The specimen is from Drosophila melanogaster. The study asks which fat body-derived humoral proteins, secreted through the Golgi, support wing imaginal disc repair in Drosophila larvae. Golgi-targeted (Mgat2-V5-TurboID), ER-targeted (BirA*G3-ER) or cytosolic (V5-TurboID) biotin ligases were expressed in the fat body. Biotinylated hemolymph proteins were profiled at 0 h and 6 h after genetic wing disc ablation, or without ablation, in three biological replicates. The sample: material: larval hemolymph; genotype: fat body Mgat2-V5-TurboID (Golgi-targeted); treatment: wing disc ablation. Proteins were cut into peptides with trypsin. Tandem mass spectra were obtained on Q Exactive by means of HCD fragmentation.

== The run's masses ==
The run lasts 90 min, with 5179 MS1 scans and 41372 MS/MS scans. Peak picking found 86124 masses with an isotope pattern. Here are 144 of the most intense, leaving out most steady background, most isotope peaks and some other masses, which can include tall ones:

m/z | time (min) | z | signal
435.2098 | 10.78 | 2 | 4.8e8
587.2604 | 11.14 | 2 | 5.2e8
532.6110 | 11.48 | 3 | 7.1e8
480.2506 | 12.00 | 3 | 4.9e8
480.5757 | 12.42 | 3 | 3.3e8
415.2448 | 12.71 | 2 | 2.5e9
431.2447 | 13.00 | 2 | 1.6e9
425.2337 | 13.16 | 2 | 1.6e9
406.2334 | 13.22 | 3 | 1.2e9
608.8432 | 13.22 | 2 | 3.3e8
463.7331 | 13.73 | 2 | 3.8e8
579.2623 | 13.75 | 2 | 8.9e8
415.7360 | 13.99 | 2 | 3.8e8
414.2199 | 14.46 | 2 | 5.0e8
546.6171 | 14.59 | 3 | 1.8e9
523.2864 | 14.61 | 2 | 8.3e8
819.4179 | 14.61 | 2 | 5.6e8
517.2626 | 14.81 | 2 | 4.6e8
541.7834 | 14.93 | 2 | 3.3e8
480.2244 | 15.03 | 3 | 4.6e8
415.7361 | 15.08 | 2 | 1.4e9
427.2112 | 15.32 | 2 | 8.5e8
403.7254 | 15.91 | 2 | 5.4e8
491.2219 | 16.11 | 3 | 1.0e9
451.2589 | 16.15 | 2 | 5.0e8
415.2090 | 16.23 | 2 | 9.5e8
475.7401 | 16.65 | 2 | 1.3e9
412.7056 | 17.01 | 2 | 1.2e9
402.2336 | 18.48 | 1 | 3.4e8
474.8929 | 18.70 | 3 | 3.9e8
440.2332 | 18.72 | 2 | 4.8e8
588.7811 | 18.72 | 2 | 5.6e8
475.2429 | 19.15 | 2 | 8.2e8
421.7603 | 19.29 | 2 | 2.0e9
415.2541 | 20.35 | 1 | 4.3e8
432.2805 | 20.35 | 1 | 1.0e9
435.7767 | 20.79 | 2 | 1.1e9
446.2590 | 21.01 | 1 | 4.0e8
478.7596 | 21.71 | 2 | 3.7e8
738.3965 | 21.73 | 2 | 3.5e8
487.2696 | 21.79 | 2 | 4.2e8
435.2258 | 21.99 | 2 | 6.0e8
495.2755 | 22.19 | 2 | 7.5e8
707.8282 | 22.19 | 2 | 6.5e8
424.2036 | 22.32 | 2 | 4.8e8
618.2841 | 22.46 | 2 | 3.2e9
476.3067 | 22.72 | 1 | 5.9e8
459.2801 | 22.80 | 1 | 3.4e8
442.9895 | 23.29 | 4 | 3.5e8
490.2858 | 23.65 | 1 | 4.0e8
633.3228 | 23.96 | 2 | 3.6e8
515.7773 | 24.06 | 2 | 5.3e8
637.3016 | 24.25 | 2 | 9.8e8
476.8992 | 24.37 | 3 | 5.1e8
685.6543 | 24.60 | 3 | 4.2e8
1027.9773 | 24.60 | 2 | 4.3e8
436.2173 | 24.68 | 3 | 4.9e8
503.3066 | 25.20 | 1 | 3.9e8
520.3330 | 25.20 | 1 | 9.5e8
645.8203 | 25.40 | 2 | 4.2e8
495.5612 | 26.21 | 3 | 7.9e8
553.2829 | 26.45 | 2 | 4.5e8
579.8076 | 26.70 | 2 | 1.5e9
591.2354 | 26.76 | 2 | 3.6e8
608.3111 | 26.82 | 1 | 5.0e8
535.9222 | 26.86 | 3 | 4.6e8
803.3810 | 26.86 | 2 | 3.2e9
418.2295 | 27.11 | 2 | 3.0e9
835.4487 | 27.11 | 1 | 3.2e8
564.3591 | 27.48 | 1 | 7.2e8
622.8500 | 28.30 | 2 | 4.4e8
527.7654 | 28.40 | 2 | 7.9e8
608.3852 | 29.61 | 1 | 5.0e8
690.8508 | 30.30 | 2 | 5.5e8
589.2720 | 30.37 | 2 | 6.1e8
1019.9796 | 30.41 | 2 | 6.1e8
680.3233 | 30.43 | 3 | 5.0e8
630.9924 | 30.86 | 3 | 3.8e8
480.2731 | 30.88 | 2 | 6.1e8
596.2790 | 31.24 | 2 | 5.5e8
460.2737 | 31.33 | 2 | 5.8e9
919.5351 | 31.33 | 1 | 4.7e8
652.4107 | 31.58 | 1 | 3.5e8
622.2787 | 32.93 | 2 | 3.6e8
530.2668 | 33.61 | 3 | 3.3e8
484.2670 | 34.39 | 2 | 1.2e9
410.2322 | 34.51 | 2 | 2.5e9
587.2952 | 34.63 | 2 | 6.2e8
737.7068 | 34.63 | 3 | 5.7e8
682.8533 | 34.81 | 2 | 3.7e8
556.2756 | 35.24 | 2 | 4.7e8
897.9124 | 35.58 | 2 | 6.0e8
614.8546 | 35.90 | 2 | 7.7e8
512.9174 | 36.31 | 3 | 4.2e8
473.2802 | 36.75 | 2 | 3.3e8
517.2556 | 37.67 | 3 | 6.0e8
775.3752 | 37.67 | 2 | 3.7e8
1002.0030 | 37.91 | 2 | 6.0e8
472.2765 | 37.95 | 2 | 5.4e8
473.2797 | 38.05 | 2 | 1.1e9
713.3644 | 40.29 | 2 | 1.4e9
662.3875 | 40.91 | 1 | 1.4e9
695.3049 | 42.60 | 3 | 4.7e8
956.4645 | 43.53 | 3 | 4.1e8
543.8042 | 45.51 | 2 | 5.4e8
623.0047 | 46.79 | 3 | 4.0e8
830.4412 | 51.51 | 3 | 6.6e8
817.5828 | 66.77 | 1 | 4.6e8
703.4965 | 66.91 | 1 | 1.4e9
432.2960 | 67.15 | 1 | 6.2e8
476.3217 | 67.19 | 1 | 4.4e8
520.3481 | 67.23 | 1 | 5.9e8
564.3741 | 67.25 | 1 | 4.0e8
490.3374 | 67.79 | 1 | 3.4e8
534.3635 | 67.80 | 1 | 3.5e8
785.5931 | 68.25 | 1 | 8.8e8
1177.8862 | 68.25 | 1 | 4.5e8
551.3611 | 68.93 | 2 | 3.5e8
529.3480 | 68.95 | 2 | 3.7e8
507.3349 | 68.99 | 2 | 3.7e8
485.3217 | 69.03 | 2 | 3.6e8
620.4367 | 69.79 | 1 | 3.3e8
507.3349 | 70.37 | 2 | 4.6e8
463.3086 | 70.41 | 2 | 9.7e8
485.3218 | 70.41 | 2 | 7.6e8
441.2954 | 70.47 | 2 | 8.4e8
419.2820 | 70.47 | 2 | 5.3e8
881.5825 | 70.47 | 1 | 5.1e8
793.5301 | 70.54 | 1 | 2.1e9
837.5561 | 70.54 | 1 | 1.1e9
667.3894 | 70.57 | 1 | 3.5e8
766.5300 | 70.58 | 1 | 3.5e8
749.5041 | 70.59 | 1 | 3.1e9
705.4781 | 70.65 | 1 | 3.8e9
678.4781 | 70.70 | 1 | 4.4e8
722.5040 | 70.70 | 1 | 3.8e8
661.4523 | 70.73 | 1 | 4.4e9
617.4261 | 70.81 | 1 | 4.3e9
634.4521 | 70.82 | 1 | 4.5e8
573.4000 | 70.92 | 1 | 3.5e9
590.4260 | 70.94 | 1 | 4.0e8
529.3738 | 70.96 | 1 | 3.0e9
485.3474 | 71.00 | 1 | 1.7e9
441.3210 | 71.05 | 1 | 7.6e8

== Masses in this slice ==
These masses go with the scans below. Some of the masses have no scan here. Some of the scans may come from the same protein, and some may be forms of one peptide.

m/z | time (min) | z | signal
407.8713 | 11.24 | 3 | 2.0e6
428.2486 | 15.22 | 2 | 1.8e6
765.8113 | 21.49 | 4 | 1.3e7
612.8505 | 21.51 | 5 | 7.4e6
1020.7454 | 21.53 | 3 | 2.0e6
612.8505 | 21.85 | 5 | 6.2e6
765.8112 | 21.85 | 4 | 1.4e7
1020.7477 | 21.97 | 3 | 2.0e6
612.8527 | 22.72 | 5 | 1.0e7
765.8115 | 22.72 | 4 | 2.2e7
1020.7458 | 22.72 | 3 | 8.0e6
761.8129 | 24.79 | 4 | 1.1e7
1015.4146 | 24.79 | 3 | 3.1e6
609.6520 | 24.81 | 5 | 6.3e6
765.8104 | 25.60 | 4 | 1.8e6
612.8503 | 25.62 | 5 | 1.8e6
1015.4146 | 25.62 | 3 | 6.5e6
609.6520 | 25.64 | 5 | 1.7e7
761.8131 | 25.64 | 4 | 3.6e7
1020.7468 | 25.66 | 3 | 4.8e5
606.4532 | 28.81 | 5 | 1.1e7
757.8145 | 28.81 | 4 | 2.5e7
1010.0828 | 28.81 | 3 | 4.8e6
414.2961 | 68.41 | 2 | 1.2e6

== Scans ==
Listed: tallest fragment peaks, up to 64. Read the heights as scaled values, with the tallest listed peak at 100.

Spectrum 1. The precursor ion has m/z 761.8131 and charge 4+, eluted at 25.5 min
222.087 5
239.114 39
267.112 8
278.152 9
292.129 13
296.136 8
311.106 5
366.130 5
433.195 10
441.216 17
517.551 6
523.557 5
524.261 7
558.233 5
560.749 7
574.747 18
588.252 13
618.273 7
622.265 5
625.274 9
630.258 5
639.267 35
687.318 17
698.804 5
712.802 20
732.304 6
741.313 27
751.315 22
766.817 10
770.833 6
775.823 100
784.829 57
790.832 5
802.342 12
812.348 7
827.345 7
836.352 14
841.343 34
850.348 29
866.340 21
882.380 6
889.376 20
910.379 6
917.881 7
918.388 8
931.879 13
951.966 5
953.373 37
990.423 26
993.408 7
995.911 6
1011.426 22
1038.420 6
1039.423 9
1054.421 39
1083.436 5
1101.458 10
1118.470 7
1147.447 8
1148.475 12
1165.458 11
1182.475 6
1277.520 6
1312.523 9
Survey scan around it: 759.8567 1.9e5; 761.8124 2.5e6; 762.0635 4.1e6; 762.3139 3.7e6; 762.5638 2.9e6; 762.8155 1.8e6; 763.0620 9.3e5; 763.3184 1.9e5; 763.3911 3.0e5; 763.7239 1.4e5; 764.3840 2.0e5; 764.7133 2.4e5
Assigned peaks: 278.152 is y2 | 441.216 is y3 | 588.252 is y4 | 751.315 is y5 | 866.340 is y6 | 953.373 is y7 | 1054.421 is y8 | 1182.475 is y9 | 239.114 is b2 | 296.136 is b3 | 433.195 is b4 | 618.273 is b6 | 882.380 is b8 | 1011.426 is b9 | 1148.475 is b10 | 574.747 is b10++ | 1277.520 is b11 | 639.267 is b11++ | 712.802 is b12++ | 741.313 is b13++ | 784.829 is b14++ | 523.557 is b14+++ | 850.348 is b15++ | 931.879 is b16++ | 995.911 is b17++ | 687.318 is y5-CH4SO | 802.342 is y6-CH4SO | 889.376 is y7-CH4SO | 990.423 is y8-CH4SO | 1165.458 is y9-NH3 | 993.408 is b9-H2O | 630.258 is b11-H2O++ | 732.304 is b13-H2O++ | 775.823 is b14-H2O++ | 841.343 is b15-H2O++ | 292.129 is int. YQ | 311.106 is int. YM(+15.99) | 366.130 is int. SDY
Peptide: THGHGQTYEHEFGSMYQTSDYM(+15.99)YMK
Est. probability: 0.98

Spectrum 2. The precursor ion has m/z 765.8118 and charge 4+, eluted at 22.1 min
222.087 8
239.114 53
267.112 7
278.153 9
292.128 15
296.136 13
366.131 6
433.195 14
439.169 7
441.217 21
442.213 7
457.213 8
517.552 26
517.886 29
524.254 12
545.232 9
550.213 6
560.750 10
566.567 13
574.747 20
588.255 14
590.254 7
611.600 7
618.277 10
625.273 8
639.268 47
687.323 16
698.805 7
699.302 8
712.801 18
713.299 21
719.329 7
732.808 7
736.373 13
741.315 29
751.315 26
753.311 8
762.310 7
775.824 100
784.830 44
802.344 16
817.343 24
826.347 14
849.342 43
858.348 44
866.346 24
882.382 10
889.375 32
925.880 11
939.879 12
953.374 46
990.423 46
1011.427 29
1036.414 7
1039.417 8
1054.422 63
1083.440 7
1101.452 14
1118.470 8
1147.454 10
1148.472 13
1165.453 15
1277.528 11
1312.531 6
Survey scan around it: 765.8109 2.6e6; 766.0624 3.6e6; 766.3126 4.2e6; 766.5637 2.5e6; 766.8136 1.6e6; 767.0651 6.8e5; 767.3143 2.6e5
Relative to scan 1, this peptide measures about 15.99 Da heavier. Shared peaks include scan 1's b14++, y2, y3, y4, y5, y6, y7 and y8. Moved by the same mass, divided by the ion's charge: that scan's b15++ to 858.348, b16++ to 939.879.
Assigned peaks: 278.153 is y2 | 441.217 is y3 | 588.255 is y4 | 751.315 is y5 | 866.346 is y6 | 953.374 is y7 | 1054.422 is y8 | 239.114 is b2 | 296.136 is b3 | 433.195 is b4 | 618.277 is b6 | 719.329 is b7 | 882.382 is b8 | 1011.427 is b9 | 574.747 is b10++ | 1277.528 is b11 | 639.268 is b11++ | 712.801 is b12++ | 741.315 is b13++ | 784.830 is b14++ | 858.348 is b15++ | 939.879 is b16++ | 524.254 is y4-CH4SO | 687.323 is y5-CH4SO | 802.344 is y6-CH4SO | 889.375 is y7-CH4SO | 990.423 is y8-CH4SO | 1036.414 is y8-H2O | 1165.453 is y9-NH3 | 775.824 is b14-H2O++ | 849.342 is b15-H2O++ | 292.128 is int. YQ | 366.131 is int. SDY | 713.299 is b12++ M+1
Peptide: THGHGQTYEHEFGSM(+15.99)YQTSDYM(+15.99)YMK
Est. probability: 0.90
Competing matches: THGHGQTYEHEFGSM(+15.99)YQTSDYMYM(+15.99)K (prob. 0.10)
These differ only in where the modification sits.

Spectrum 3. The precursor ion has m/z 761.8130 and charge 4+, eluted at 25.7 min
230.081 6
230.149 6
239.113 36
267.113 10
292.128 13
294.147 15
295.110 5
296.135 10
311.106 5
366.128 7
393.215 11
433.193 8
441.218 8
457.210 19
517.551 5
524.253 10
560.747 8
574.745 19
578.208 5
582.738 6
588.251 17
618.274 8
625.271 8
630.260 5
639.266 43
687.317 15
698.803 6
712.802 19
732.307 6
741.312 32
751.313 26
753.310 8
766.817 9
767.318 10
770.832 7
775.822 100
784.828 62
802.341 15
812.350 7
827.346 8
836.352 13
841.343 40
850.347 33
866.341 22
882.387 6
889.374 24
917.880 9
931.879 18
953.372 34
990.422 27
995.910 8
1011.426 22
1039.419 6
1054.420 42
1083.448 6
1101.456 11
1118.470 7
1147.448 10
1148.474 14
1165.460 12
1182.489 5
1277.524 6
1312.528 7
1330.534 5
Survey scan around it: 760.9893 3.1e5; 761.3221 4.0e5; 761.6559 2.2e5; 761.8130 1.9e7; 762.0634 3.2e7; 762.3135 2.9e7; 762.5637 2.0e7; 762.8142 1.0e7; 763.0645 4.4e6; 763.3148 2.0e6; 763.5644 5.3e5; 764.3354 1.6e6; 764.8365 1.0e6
Same precursor as scan 1 and at about the same time. A modification may sit on another residue here, which would move the fragments between the two sites. Recurring here: that scan's b16++, b17++, y4, y5, y6, y7, y8 and y9.
Assigned peaks: 294.147 is y2 | 457.210 is y3 | 588.251 is y4 | 751.313 is y5 | 866.341 is y6 | 953.372 is y7 | 1054.420 is y8 | 1182.489 is y9 | 239.113 is b2 | 296.135 is b3 | 433.193 is b4 | 618.274 is b6 | 882.387 is b8 | 1011.426 is b9 | 1148.474 is b10 | 574.745 is b10++ | 1277.524 is b11 | 639.266 is b11++ | 712.802 is b12++ | 741.312 is b13++ | 784.828 is b14++ | 850.347 is b15++ | 931.879 is b16++ | 995.910 is b17++ | 230.149 is y2-CH4SO | 393.215 is y3-CH4SO | 524.253 is y4-CH4SO | 687.317 is y5-CH4SO | 802.341 is y6-CH4SO | 889.374 is y7-CH4SO | 990.422 is y8-CH4SO | 1165.460 is y9-NH3 | 582.738 is y9-H2O++ | 630.260 is b11-H2O++ | 732.307 is b13-H2O++ | 775.822 is b14-H2O++ | 841.343 is b15-H2O++ | 292.128 is int. YQ | 295.110 is int. MY | 311.106 is int. YM(+15.99) | 366.128 is int. SDY
Peptide: THGHGQTYEHEFGSMYQTSDYMYM(+15.99)K
Est. probability: 0.98

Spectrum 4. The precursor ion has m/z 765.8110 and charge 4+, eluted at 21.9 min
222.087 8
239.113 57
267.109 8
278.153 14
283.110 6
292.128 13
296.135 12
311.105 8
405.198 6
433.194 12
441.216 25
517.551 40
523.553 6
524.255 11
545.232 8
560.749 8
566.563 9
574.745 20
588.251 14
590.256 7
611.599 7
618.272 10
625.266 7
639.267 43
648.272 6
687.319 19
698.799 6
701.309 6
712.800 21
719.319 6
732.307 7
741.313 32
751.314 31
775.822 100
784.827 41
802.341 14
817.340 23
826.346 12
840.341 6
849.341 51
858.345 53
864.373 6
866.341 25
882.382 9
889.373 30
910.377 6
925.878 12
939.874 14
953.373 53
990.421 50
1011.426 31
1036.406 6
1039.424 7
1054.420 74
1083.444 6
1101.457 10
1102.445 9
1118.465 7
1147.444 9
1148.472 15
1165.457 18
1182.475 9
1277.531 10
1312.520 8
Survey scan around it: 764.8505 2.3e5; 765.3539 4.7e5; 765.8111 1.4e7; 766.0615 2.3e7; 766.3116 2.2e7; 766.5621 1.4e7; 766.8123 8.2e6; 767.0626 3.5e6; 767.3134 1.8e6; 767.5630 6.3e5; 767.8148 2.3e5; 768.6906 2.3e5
Same precursor as scan 2 and at about the same time. Shared peaks include that scan's b16++, y2, y3, y4, y5, y6, y7 and y8.
Assigned peaks: 278.153 is y2 | 441.216 is y3 | 588.251 is y4 | 751.314 is y5 | 866.341 is y6 | 953.373 is y7 | 1054.420 is y8 | 1182.475 is y9 | 239.113 is b2 | 296.135 is b3 | 433.194 is b4 | 618.272 is b6 | 719.319 is b7 | 882.382 is b8 | 1011.426 is b9 | 574.745 is b10++ | 1277.531 is b11 | 639.267 is b11++ | 712.800 is b12++ | 741.313 is b13++ | 784.827 is b14++ | 523.553 is b14+++ | 858.345 is b15++ | 939.874 is b16++ | 524.255 is y4-CH4SO | 687.319 is y5-CH4SO | 802.341 is y6-CH4SO | 889.373 is y7-CH4SO | 990.421 is y8-CH4SO | 1036.406 is y8-H2O | 1165.457 is y9-NH3 | 701.309 is b7-H2O | 864.373 is b8-H2O | 775.822 is b14-H2O++ | 849.341 is b15-H2O++ | 405.198 is a4 | 267.109 is int. EH | 283.110 is int. M(+15.99)Y-CO | 292.128 is int. YQ | 311.105 is int. M(+15.99)Y
Peptide: THGHGQTYEHEFGSM(+15.99)YQTSDYM(+15.99)YMK
Est. probability: 0.98

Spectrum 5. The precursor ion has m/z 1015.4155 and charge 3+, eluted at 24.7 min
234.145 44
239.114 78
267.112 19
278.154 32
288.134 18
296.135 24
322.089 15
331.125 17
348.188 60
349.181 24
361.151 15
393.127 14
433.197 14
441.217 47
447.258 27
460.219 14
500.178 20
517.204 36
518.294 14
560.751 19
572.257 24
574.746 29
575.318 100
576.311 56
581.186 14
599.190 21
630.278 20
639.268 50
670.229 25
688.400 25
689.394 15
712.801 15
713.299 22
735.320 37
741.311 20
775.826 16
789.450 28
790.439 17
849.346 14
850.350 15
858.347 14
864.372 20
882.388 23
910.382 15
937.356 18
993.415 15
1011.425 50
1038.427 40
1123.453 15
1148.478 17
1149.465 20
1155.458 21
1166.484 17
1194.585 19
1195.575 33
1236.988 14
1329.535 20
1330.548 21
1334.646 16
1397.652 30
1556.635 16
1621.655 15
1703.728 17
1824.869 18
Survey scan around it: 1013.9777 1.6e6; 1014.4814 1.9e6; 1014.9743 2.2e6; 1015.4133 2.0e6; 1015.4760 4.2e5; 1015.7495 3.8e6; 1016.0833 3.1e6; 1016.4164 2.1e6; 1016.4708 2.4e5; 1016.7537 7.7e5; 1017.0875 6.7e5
Same neutral mass as scan 1, at another charge. A modification may sit on another residue here, which would move the fragments between the two sites. Shared peaks include that scan's b9, b10, b10++, b11++, b12++, b13++, y2 and y3.
Assigned peaks: 278.154 is y2 | 441.217 is y3 | 572.257 is y4 | 735.320 is y5 | 850.350 is y6 | 1038.427 is y8 | 1166.484 is y9 | 1329.535 is y10 | 239.114 is b2 | 296.135 is b3 | 433.197 is b4 | 882.388 is b8 | 1011.425 is b9 | 1148.478 is b10 | 574.746 is b10++ | 639.268 is b11++ | 712.801 is b12++ | 741.311 is b13++ | 858.347 is b15++ | 1155.458 is b20++ | 1236.988 is b21++ | 1149.465 is y9-NH3 | 1556.635 is y13-CH4SO | 864.372 is b8-H2O | 993.415 is b9-H2O | 775.826 is b14-H2O++ | 849.346 is b15-H2O++ | 713.299 is b12++ M+1 | 1330.548 is y10 M+1
Peptide: THGHGQTYEHEFGSM(+15.99)YQTSDYMYMK
Est. probability: 0.99

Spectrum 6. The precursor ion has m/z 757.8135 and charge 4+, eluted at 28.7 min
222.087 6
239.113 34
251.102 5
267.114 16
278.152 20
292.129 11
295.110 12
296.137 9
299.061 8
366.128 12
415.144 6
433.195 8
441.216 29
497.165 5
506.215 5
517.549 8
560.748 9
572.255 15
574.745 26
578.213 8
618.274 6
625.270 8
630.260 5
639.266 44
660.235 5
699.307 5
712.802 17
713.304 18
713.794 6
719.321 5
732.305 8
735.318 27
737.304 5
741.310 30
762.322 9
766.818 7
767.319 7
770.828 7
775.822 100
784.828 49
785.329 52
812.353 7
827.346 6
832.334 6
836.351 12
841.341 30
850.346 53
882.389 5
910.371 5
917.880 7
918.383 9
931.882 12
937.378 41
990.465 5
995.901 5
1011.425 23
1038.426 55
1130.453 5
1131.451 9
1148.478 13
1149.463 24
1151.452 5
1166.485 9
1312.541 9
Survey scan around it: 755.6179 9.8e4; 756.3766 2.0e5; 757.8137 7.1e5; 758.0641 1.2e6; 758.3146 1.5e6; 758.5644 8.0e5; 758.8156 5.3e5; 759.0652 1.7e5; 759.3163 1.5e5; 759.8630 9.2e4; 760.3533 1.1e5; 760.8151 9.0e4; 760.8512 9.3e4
Compared with scan 3, this peptide measures about 16.00 Da lighter. Shared peaks include scan 3's b10, b10++, b11++, b12++, b13++, b14++, b16++ and b17++. Shifted by that mass: scan 3's y2 to 278.152, y3 to 441.216, y4 to 572.255, y5 to 735.318, y6 to 850.346.
Assigned peaks: 278.152 is y2 | 441.216 is y3 | 572.255 is y4 | 735.318 is y5 | 850.346 is y6 | 937.378 is y7 | 1038.426 is y8 | 1166.485 is y9 | 239.113 is b2 | 296.137 is b3 | 433.195 is b4 | 618.274 is b6 | 719.321 is b7 | 882.389 is b8 | 1011.425 is b9 | 506.215 is b9++ | 1148.478 is b10 | 574.745 is b10++ | 639.266 is b11++ | 712.802 is b12++ | 741.310 is b13++ | 784.828 is b14++ | 931.882 is b16++ | 995.901 is b17++ | 832.334 is y6-H2O | 1149.463 is y9-NH3 | 1131.451 is b10-NH3 | 630.260 is b11-H2O++ | 732.305 is b13-H2O++ | 775.822 is b14-H2O++ | 841.341 is b15-H2O++ | 267.114 is int. MY-CO | 292.129 is int. YQ | 295.110 is int. MY | 366.128 is int. SDY | 713.304 is b12++ M+1 | 785.329 is b14++ M+1
Peptide: THGHGQTYEHEFGSMYQTSDYMYMK
Est. probability: 0.99

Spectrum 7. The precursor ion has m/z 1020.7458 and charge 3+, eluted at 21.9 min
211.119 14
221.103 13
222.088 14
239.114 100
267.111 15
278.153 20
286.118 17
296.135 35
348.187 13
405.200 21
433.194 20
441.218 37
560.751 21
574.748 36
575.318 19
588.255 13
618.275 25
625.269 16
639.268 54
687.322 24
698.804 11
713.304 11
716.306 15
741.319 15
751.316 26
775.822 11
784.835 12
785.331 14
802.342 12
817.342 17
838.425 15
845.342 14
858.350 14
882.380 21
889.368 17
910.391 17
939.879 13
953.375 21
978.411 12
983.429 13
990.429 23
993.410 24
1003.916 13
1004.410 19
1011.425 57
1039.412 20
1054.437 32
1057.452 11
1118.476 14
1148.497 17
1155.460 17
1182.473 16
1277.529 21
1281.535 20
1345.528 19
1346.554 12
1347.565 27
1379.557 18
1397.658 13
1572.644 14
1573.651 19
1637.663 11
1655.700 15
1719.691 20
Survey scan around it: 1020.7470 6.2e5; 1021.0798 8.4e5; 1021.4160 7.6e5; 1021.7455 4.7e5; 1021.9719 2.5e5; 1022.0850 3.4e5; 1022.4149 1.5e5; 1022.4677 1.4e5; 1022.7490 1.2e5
The same neutral mass as scan 4, at another charge and at about the same time. The peaks in common include that scan's b16++, y2, y3, y4, y5, y7, y8 and y9.
Assigned peaks: 278.153 is y2 | 441.218 is y3 | 588.255 is y4 | 751.316 is y5 | 953.375 is y7 | 1054.437 is y8 | 1182.473 is y9 | 1345.528 is y10 | 239.114 is b2 | 296.135 is b3 | 433.194 is b4 | 618.275 is b6 | 882.380 is b8 | 1011.425 is b9 | 1148.497 is b10 | 574.748 is b10++ | 1277.529 is b11 | 639.268 is b11++ | 741.319 is b13++ | 784.835 is b14++ | 858.350 is b15++ | 939.879 is b16++ | 1003.916 is b17++ | 1155.460 is b20++ | 286.118 is y4-NH3++ | 687.322 is y5-CH4SO | 802.342 is y6-CH4SO | 990.429 is y8-CH4SO | 1118.476 is y9-CH4SO | 1572.644 is y13-CH4SO | 221.103 is b2-H2O | 993.410 is b9-H2O | 775.822 is b14-H2O++ | 211.119 is a2 | 405.200 is a4 | 983.429 is a9 | 267.111 is int. EH | 785.331 is b14++ M+1 | 1004.410 is b17++ M+1 | 1573.651 is y13-CH4SO M+1
Peptide: THGHGQTYEHEFGSM(+15.99)YQTSDYM(+15.99)YMK
Est. probability: 0.98

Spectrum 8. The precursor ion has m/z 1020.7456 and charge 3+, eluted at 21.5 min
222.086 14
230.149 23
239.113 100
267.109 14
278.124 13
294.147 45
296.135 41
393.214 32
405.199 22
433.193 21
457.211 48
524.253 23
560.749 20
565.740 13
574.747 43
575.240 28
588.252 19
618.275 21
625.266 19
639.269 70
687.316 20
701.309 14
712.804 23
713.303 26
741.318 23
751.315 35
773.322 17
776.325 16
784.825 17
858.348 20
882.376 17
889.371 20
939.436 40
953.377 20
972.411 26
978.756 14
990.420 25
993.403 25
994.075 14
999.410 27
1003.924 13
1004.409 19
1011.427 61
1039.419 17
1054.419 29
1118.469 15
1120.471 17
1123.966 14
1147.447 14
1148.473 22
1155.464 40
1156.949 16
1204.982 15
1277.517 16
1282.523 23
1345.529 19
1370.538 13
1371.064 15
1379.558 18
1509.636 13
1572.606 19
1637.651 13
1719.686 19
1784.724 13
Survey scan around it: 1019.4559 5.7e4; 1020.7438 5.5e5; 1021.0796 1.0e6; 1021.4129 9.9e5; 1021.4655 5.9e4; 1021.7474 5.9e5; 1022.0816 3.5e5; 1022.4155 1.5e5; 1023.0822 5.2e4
The same neutral mass as scan 4, at another charge and at about the same time. A modification may sit on another residue here, which would move the fragments between the two sites. The peaks in common include that scan's b12++, b13++, b14++, b15++, y4, y5, y7 and y8.
Assigned peaks: 294.147 is y2 | 457.211 is y3 | 588.252 is y4 | 751.315 is y5 | 953.377 is y7 | 1054.419 is y8 | 1345.529 is y10 | 239.113 is b2 | 296.135 is b3 | 433.193 is b4 | 618.275 is b6 | 882.376 is b8 | 1011.427 is b9 | 1148.473 is b10 | 574.747 is b10++ | 1277.517 is b11 | 639.269 is b11++ | 712.804 is b12++ | 741.318 is b13++ | 784.825 is b14++ | 858.348 is b15++ | 1155.464 is b20++ | 230.149 is y2-CH4SO | 393.214 is y3-CH4SO | 524.253 is y4-CH4SO | 687.316 is y5-CH4SO | 889.371 is y7-CH4SO | 990.420 is y8-CH4SO | 278.124 is b3-H2O | 701.309 is b7-H2O | 993.403 is b9-H2O | 565.740 is b10-H2O++ | 776.325 is b14-NH3++ | 405.199 is a4 | 999.410 is parent-CH4SO+++ | 267.109 is int. EH | 713.303 is b12++ M+1
Peptide: THGHGQTYEHEFGSM(+15.99)YQTSDYMYM(+15.99)K
Est. probability: 0.99

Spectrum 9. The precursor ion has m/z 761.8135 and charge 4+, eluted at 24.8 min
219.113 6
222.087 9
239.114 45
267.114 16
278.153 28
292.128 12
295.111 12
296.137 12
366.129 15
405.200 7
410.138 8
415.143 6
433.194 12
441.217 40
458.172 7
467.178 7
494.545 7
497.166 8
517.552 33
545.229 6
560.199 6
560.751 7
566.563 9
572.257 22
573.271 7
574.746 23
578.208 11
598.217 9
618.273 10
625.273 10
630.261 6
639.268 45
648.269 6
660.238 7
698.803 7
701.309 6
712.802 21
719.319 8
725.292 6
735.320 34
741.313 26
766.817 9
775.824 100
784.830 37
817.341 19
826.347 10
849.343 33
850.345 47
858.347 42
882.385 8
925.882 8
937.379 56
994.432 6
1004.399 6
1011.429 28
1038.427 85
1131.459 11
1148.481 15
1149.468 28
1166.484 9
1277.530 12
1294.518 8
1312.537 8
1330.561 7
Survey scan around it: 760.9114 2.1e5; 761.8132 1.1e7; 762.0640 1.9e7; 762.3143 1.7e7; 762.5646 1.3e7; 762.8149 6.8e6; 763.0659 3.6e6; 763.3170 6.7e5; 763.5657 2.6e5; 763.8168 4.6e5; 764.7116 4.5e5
Same neutral mass as scan 5, in a different charge state and at about the same time. Shared peaks include scan 5's b15++, y2, y3, y4, y5, y6, y8 and y9.
Assigned peaks: 278.153 is y2 | 441.217 is y3 | 572.257 is y4 | 735.320 is y5 | 850.345 is y6 | 937.379 is y7 | 1038.427 is y8 | 1166.484 is y9 | 239.114 is b2 | 296.137 is b3 | 433.194 is b4 | 618.273 is b6 | 719.319 is b7 | 882.385 is b8 | 1011.429 is b9 | 1148.481 is b10 | 574.746 is b10++ | 1277.530 is b11 | 639.268 is b11++ | 712.802 is b12++ | 741.313 is b13++ | 494.545 is b13+++ | 784.830 is b14++ | 858.347 is b15++ | 1149.468 is y9-NH3 | 701.309 is b7-H2O | 1131.459 is b10-NH3 | 630.261 is b11-H2O++ | 775.824 is b14-H2O++ | 849.343 is b15-H2O++ | 405.200 is a4 | 267.114 is int. YM-CO | 292.128 is int. YQ | 295.111 is int. YM | 366.129 is int. SDY | 410.138 is int. DYM | 458.172 is int. YMY | 467.178 is int. TSDY | 497.166 is int. SDYM
Peptide: THGHGQTYEHEFGSM(+15.99)YQTSDYMYMK
Est. probability: 0.99

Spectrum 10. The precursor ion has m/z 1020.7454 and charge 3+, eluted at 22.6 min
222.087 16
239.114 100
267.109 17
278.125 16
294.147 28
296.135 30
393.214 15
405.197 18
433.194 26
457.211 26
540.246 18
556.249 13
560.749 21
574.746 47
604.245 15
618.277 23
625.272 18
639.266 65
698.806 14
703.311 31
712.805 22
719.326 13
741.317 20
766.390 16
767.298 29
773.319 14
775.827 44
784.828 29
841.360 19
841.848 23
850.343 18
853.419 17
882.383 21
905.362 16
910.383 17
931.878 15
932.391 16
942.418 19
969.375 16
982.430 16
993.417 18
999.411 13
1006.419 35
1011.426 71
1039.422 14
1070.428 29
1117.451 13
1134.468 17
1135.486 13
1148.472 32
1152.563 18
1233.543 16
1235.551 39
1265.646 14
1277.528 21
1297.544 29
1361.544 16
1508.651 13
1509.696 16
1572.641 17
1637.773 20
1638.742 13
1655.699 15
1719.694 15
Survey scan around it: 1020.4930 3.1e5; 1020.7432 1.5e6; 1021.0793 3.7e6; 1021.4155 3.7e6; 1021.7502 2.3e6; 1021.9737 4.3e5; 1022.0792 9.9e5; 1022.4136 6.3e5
Same neutral mass as scan 4, at another charge. A modification may sit on another residue here, which would move the fragments between the two sites. Shared peaks include scan 4's b8, b9, b10++, b11, b11++, b12++, b13++ and b14++.
Assigned peaks: 294.147 is y2 | 457.211 is y3 | 604.245 is y4 | 969.375 is y7 | 1070.428 is y8 | 1361.544 is y10 | 239.114 is b2 | 296.135 is b3 | 433.194 is b4 | 618.277 is b6 | 719.326 is b7 | 882.383 is b8 | 1011.426 is b9 | 1148.472 is b10 | 574.746 is b10++ | 1277.528 is b11 | 639.266 is b11++ | 712.805 is b12++ | 741.317 is b13++ | 784.828 is b14++ | 850.343 is b15++ | 931.878 is b16++ | 393.214 is y3-CH4SO | 540.246 is y4-CH4SO | 703.311 is y5-CH4SO | 1006.419 is y8-CH4SO | 1134.468 is y9-CH4SO | 1297.544 is y10-CH4SO | 1572.641 is y13-CH4SO | 1719.694 is y14-CH4SO | 278.125 is b3-H2O | 993.417 is b9-H2O | 775.827 is b14-H2O++ | 405.197 is a4 | 999.411 is parent-CH4SO+++ | 267.109 is int. EH
Peptide: THGHGQTYEHEFGSMYQTSDYM(+15.99)YM(+15.99)K
Est. probability: 0.99

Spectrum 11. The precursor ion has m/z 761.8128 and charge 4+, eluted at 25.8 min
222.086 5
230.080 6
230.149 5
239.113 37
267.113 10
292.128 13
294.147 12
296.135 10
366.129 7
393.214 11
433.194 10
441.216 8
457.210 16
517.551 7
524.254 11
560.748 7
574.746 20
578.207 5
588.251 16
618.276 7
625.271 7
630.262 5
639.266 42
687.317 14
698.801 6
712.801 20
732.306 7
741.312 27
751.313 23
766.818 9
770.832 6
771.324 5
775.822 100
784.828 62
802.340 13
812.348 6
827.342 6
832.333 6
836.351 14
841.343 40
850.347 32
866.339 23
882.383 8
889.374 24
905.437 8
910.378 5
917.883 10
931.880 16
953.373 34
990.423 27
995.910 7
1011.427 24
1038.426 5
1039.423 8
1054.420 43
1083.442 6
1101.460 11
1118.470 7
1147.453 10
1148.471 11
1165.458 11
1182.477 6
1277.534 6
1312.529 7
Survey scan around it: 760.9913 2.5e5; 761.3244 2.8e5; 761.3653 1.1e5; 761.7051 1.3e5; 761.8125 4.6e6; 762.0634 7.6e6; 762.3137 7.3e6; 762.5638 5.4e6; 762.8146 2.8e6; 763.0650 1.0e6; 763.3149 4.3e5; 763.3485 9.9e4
Same precursor as scan 3 and at about the same time. Shared peaks include that scan's y2, y3, y4, y5, y6, y7, y8 and y9.
Assigned peaks: 294.147 is y2 | 457.210 is y3 | 588.251 is y4 | 751.313 is y5 | 866.339 is y6 | 953.373 is y7 | 1054.420 is y8 | 1182.477 is y9 | 239.113 is b2 | 296.135 is b3 | 433.194 is b4 | 618.276 is b6 | 882.383 is b8 | 1011.427 is b9 | 574.746 is b10++ | 1277.534 is b11 | 639.266 is b11++ | 712.801 is b12++ | 741.312 is b13++ | 784.828 is b14++ | 850.347 is b15++ | 931.880 is b16++ | 995.910 is b17++ | 1147.453 is b20++ | 230.149 is y2-CH4SO | 393.214 is y3-CH4SO | 524.254 is y4-CH4SO | 687.317 is y5-CH4SO | 802.340 is y6-CH4SO | 889.374 is y7-CH4SO | 990.423 is y8-CH4SO | 1165.458 is y9-NH3 | 630.262 is b11-H2O++ | 732.306 is b13-H2O++ | 775.822 is b14-H2O++ | 841.343 is b15-H2O++ | 292.128 is int. YQ | 366.129 is int. SDY
Peptide: THGHGQTYEHEFGSMYQTSDYMYM(+15.99)K
Est. probability: 0.95

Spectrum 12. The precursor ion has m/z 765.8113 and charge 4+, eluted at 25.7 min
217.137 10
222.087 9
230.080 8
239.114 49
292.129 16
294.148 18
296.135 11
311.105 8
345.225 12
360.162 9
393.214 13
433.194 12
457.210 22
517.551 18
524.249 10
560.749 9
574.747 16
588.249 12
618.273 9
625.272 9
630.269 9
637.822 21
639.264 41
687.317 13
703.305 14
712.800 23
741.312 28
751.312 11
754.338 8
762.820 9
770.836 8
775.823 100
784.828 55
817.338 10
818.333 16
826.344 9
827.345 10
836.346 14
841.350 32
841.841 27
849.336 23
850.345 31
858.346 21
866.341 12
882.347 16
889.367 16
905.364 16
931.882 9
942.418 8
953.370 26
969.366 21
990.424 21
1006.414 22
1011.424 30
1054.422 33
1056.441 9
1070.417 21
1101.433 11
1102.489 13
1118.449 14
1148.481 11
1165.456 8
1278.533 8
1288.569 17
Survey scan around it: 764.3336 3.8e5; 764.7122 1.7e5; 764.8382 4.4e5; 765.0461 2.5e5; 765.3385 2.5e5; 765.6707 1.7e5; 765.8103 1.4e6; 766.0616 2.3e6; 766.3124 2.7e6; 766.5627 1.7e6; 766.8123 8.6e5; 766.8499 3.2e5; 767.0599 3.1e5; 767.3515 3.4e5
The same neutral mass as scan 7, at another charge, but 4 min later. A modification may sit on another residue here, which would move the fragments between the two sites. Shared peaks include scan 7's b11++, b13++, b14++, b15++, y4, y5, y7 and y8.
Assigned peaks: 294.148 is y2 | 457.210 is y3 | 588.249 is y4 | 751.312 is y5 | 866.341 is y6 | 953.370 is y7 | 1054.422 is y8 | 239.114 is b2 | 296.135 is b3 | 433.194 is b4 | 618.273 is b6 | 360.162 is b7++ | 1011.424 is b9 | 1148.481 is b10 | 574.747 is b10++ | 639.264 is b11++ | 712.800 is b12++ | 741.312 is b13++ | 784.828 is b14++ | 858.346 is b15++ | 393.214 is y3-CH4SO | 524.249 is y4-CH4SO | 687.317 is y5-CH4SO | 990.424 is y8-CH4SO | 1165.456 is y9-NH3 | 630.269 is b11-H2O++ | 775.823 is b14-H2O++ | 849.336 is b15-H2O++ | 292.129 is int. YQ | 311.105 is int. M(+15.99)Y
Peptide: THGHGQTYEHEFGSM(+15.99)YQTSDYMYM(+15.99)K
Est. probability: 0.98

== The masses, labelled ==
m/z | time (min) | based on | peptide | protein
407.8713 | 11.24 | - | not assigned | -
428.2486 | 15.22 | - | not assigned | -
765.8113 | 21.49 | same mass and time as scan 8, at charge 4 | THGHGQTYEHEFGSM(+15.99)YQTSDYMYM(+15.99)K | Lsp1alpha
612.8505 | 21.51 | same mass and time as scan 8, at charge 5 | THGHGQTYEHEFGSM(+15.99)YQTSDYMYM(+15.99)K | Lsp1alpha
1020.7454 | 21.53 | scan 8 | THGHGQTYEHEFGSM(+15.99)YQTSDYMYM(+15.99)K | Lsp1alpha
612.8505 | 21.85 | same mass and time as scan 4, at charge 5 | THGHGQTYEHEFGSM(+15.99)YQTSDYM(+15.99)YMK | Lsp1alpha
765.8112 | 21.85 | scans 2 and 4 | THGHGQTYEHEFGSM(+15.99)YQTSDYM(+15.99)YMK | Lsp1alpha
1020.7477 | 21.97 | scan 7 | THGHGQTYEHEFGSM(+15.99)YQTSDYM(+15.99)YMK | Lsp1alpha
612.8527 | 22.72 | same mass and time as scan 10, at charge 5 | THGHGQTYEHEFGSMYQTSDYM(+15.99)YM(+15.99)K | Lsp1alpha
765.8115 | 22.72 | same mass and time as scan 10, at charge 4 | THGHGQTYEHEFGSMYQTSDYM(+15.99)YM(+15.99)K | Lsp1alpha
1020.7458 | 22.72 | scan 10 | THGHGQTYEHEFGSMYQTSDYM(+15.99)YM(+15.99)K | Lsp1alpha
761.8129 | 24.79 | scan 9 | THGHGQTYEHEFGSM(+15.99)YQTSDYMYMK | Lsp1alpha
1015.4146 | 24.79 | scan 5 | THGHGQTYEHEFGSM(+15.99)YQTSDYMYMK | Lsp1alpha
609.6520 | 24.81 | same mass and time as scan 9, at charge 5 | THGHGQTYEHEFGSM(+15.99)YQTSDYMYMK | Lsp1alpha
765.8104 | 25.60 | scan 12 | THGHGQTYEHEFGSM(+15.99)YQTSDYMYM(+15.99)K | Lsp1alpha
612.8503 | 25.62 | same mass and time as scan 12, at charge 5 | THGHGQTYEHEFGSM(+15.99)YQTSDYMYM(+15.99)K | Lsp1alpha
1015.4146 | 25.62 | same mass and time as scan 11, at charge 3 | THGHGQTYEHEFGSMYQTSDYMYM(+15.99)K | Lsp1alpha
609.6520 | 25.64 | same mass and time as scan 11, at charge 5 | THGHGQTYEHEFGSMYQTSDYMYM(+15.99)K | Lsp1alpha
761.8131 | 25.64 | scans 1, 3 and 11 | THGHGQTYEHEFGSMYQTSDYM(+15.99)YMK | Lsp1alpha
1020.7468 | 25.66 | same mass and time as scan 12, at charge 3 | THGHGQTYEHEFGSM(+15.99)YQTSDYMYM(+15.99)K | Lsp1alpha
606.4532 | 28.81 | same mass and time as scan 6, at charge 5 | THGHGQTYEHEFGSMYQTSDYMYMK | Lsp1alpha
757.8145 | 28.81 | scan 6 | THGHGQTYEHEFGSMYQTSDYMYMK | Lsp1alpha
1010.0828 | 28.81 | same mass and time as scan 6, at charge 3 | THGHGQTYEHEFGSMYQTSDYMYMK | Lsp1alpha
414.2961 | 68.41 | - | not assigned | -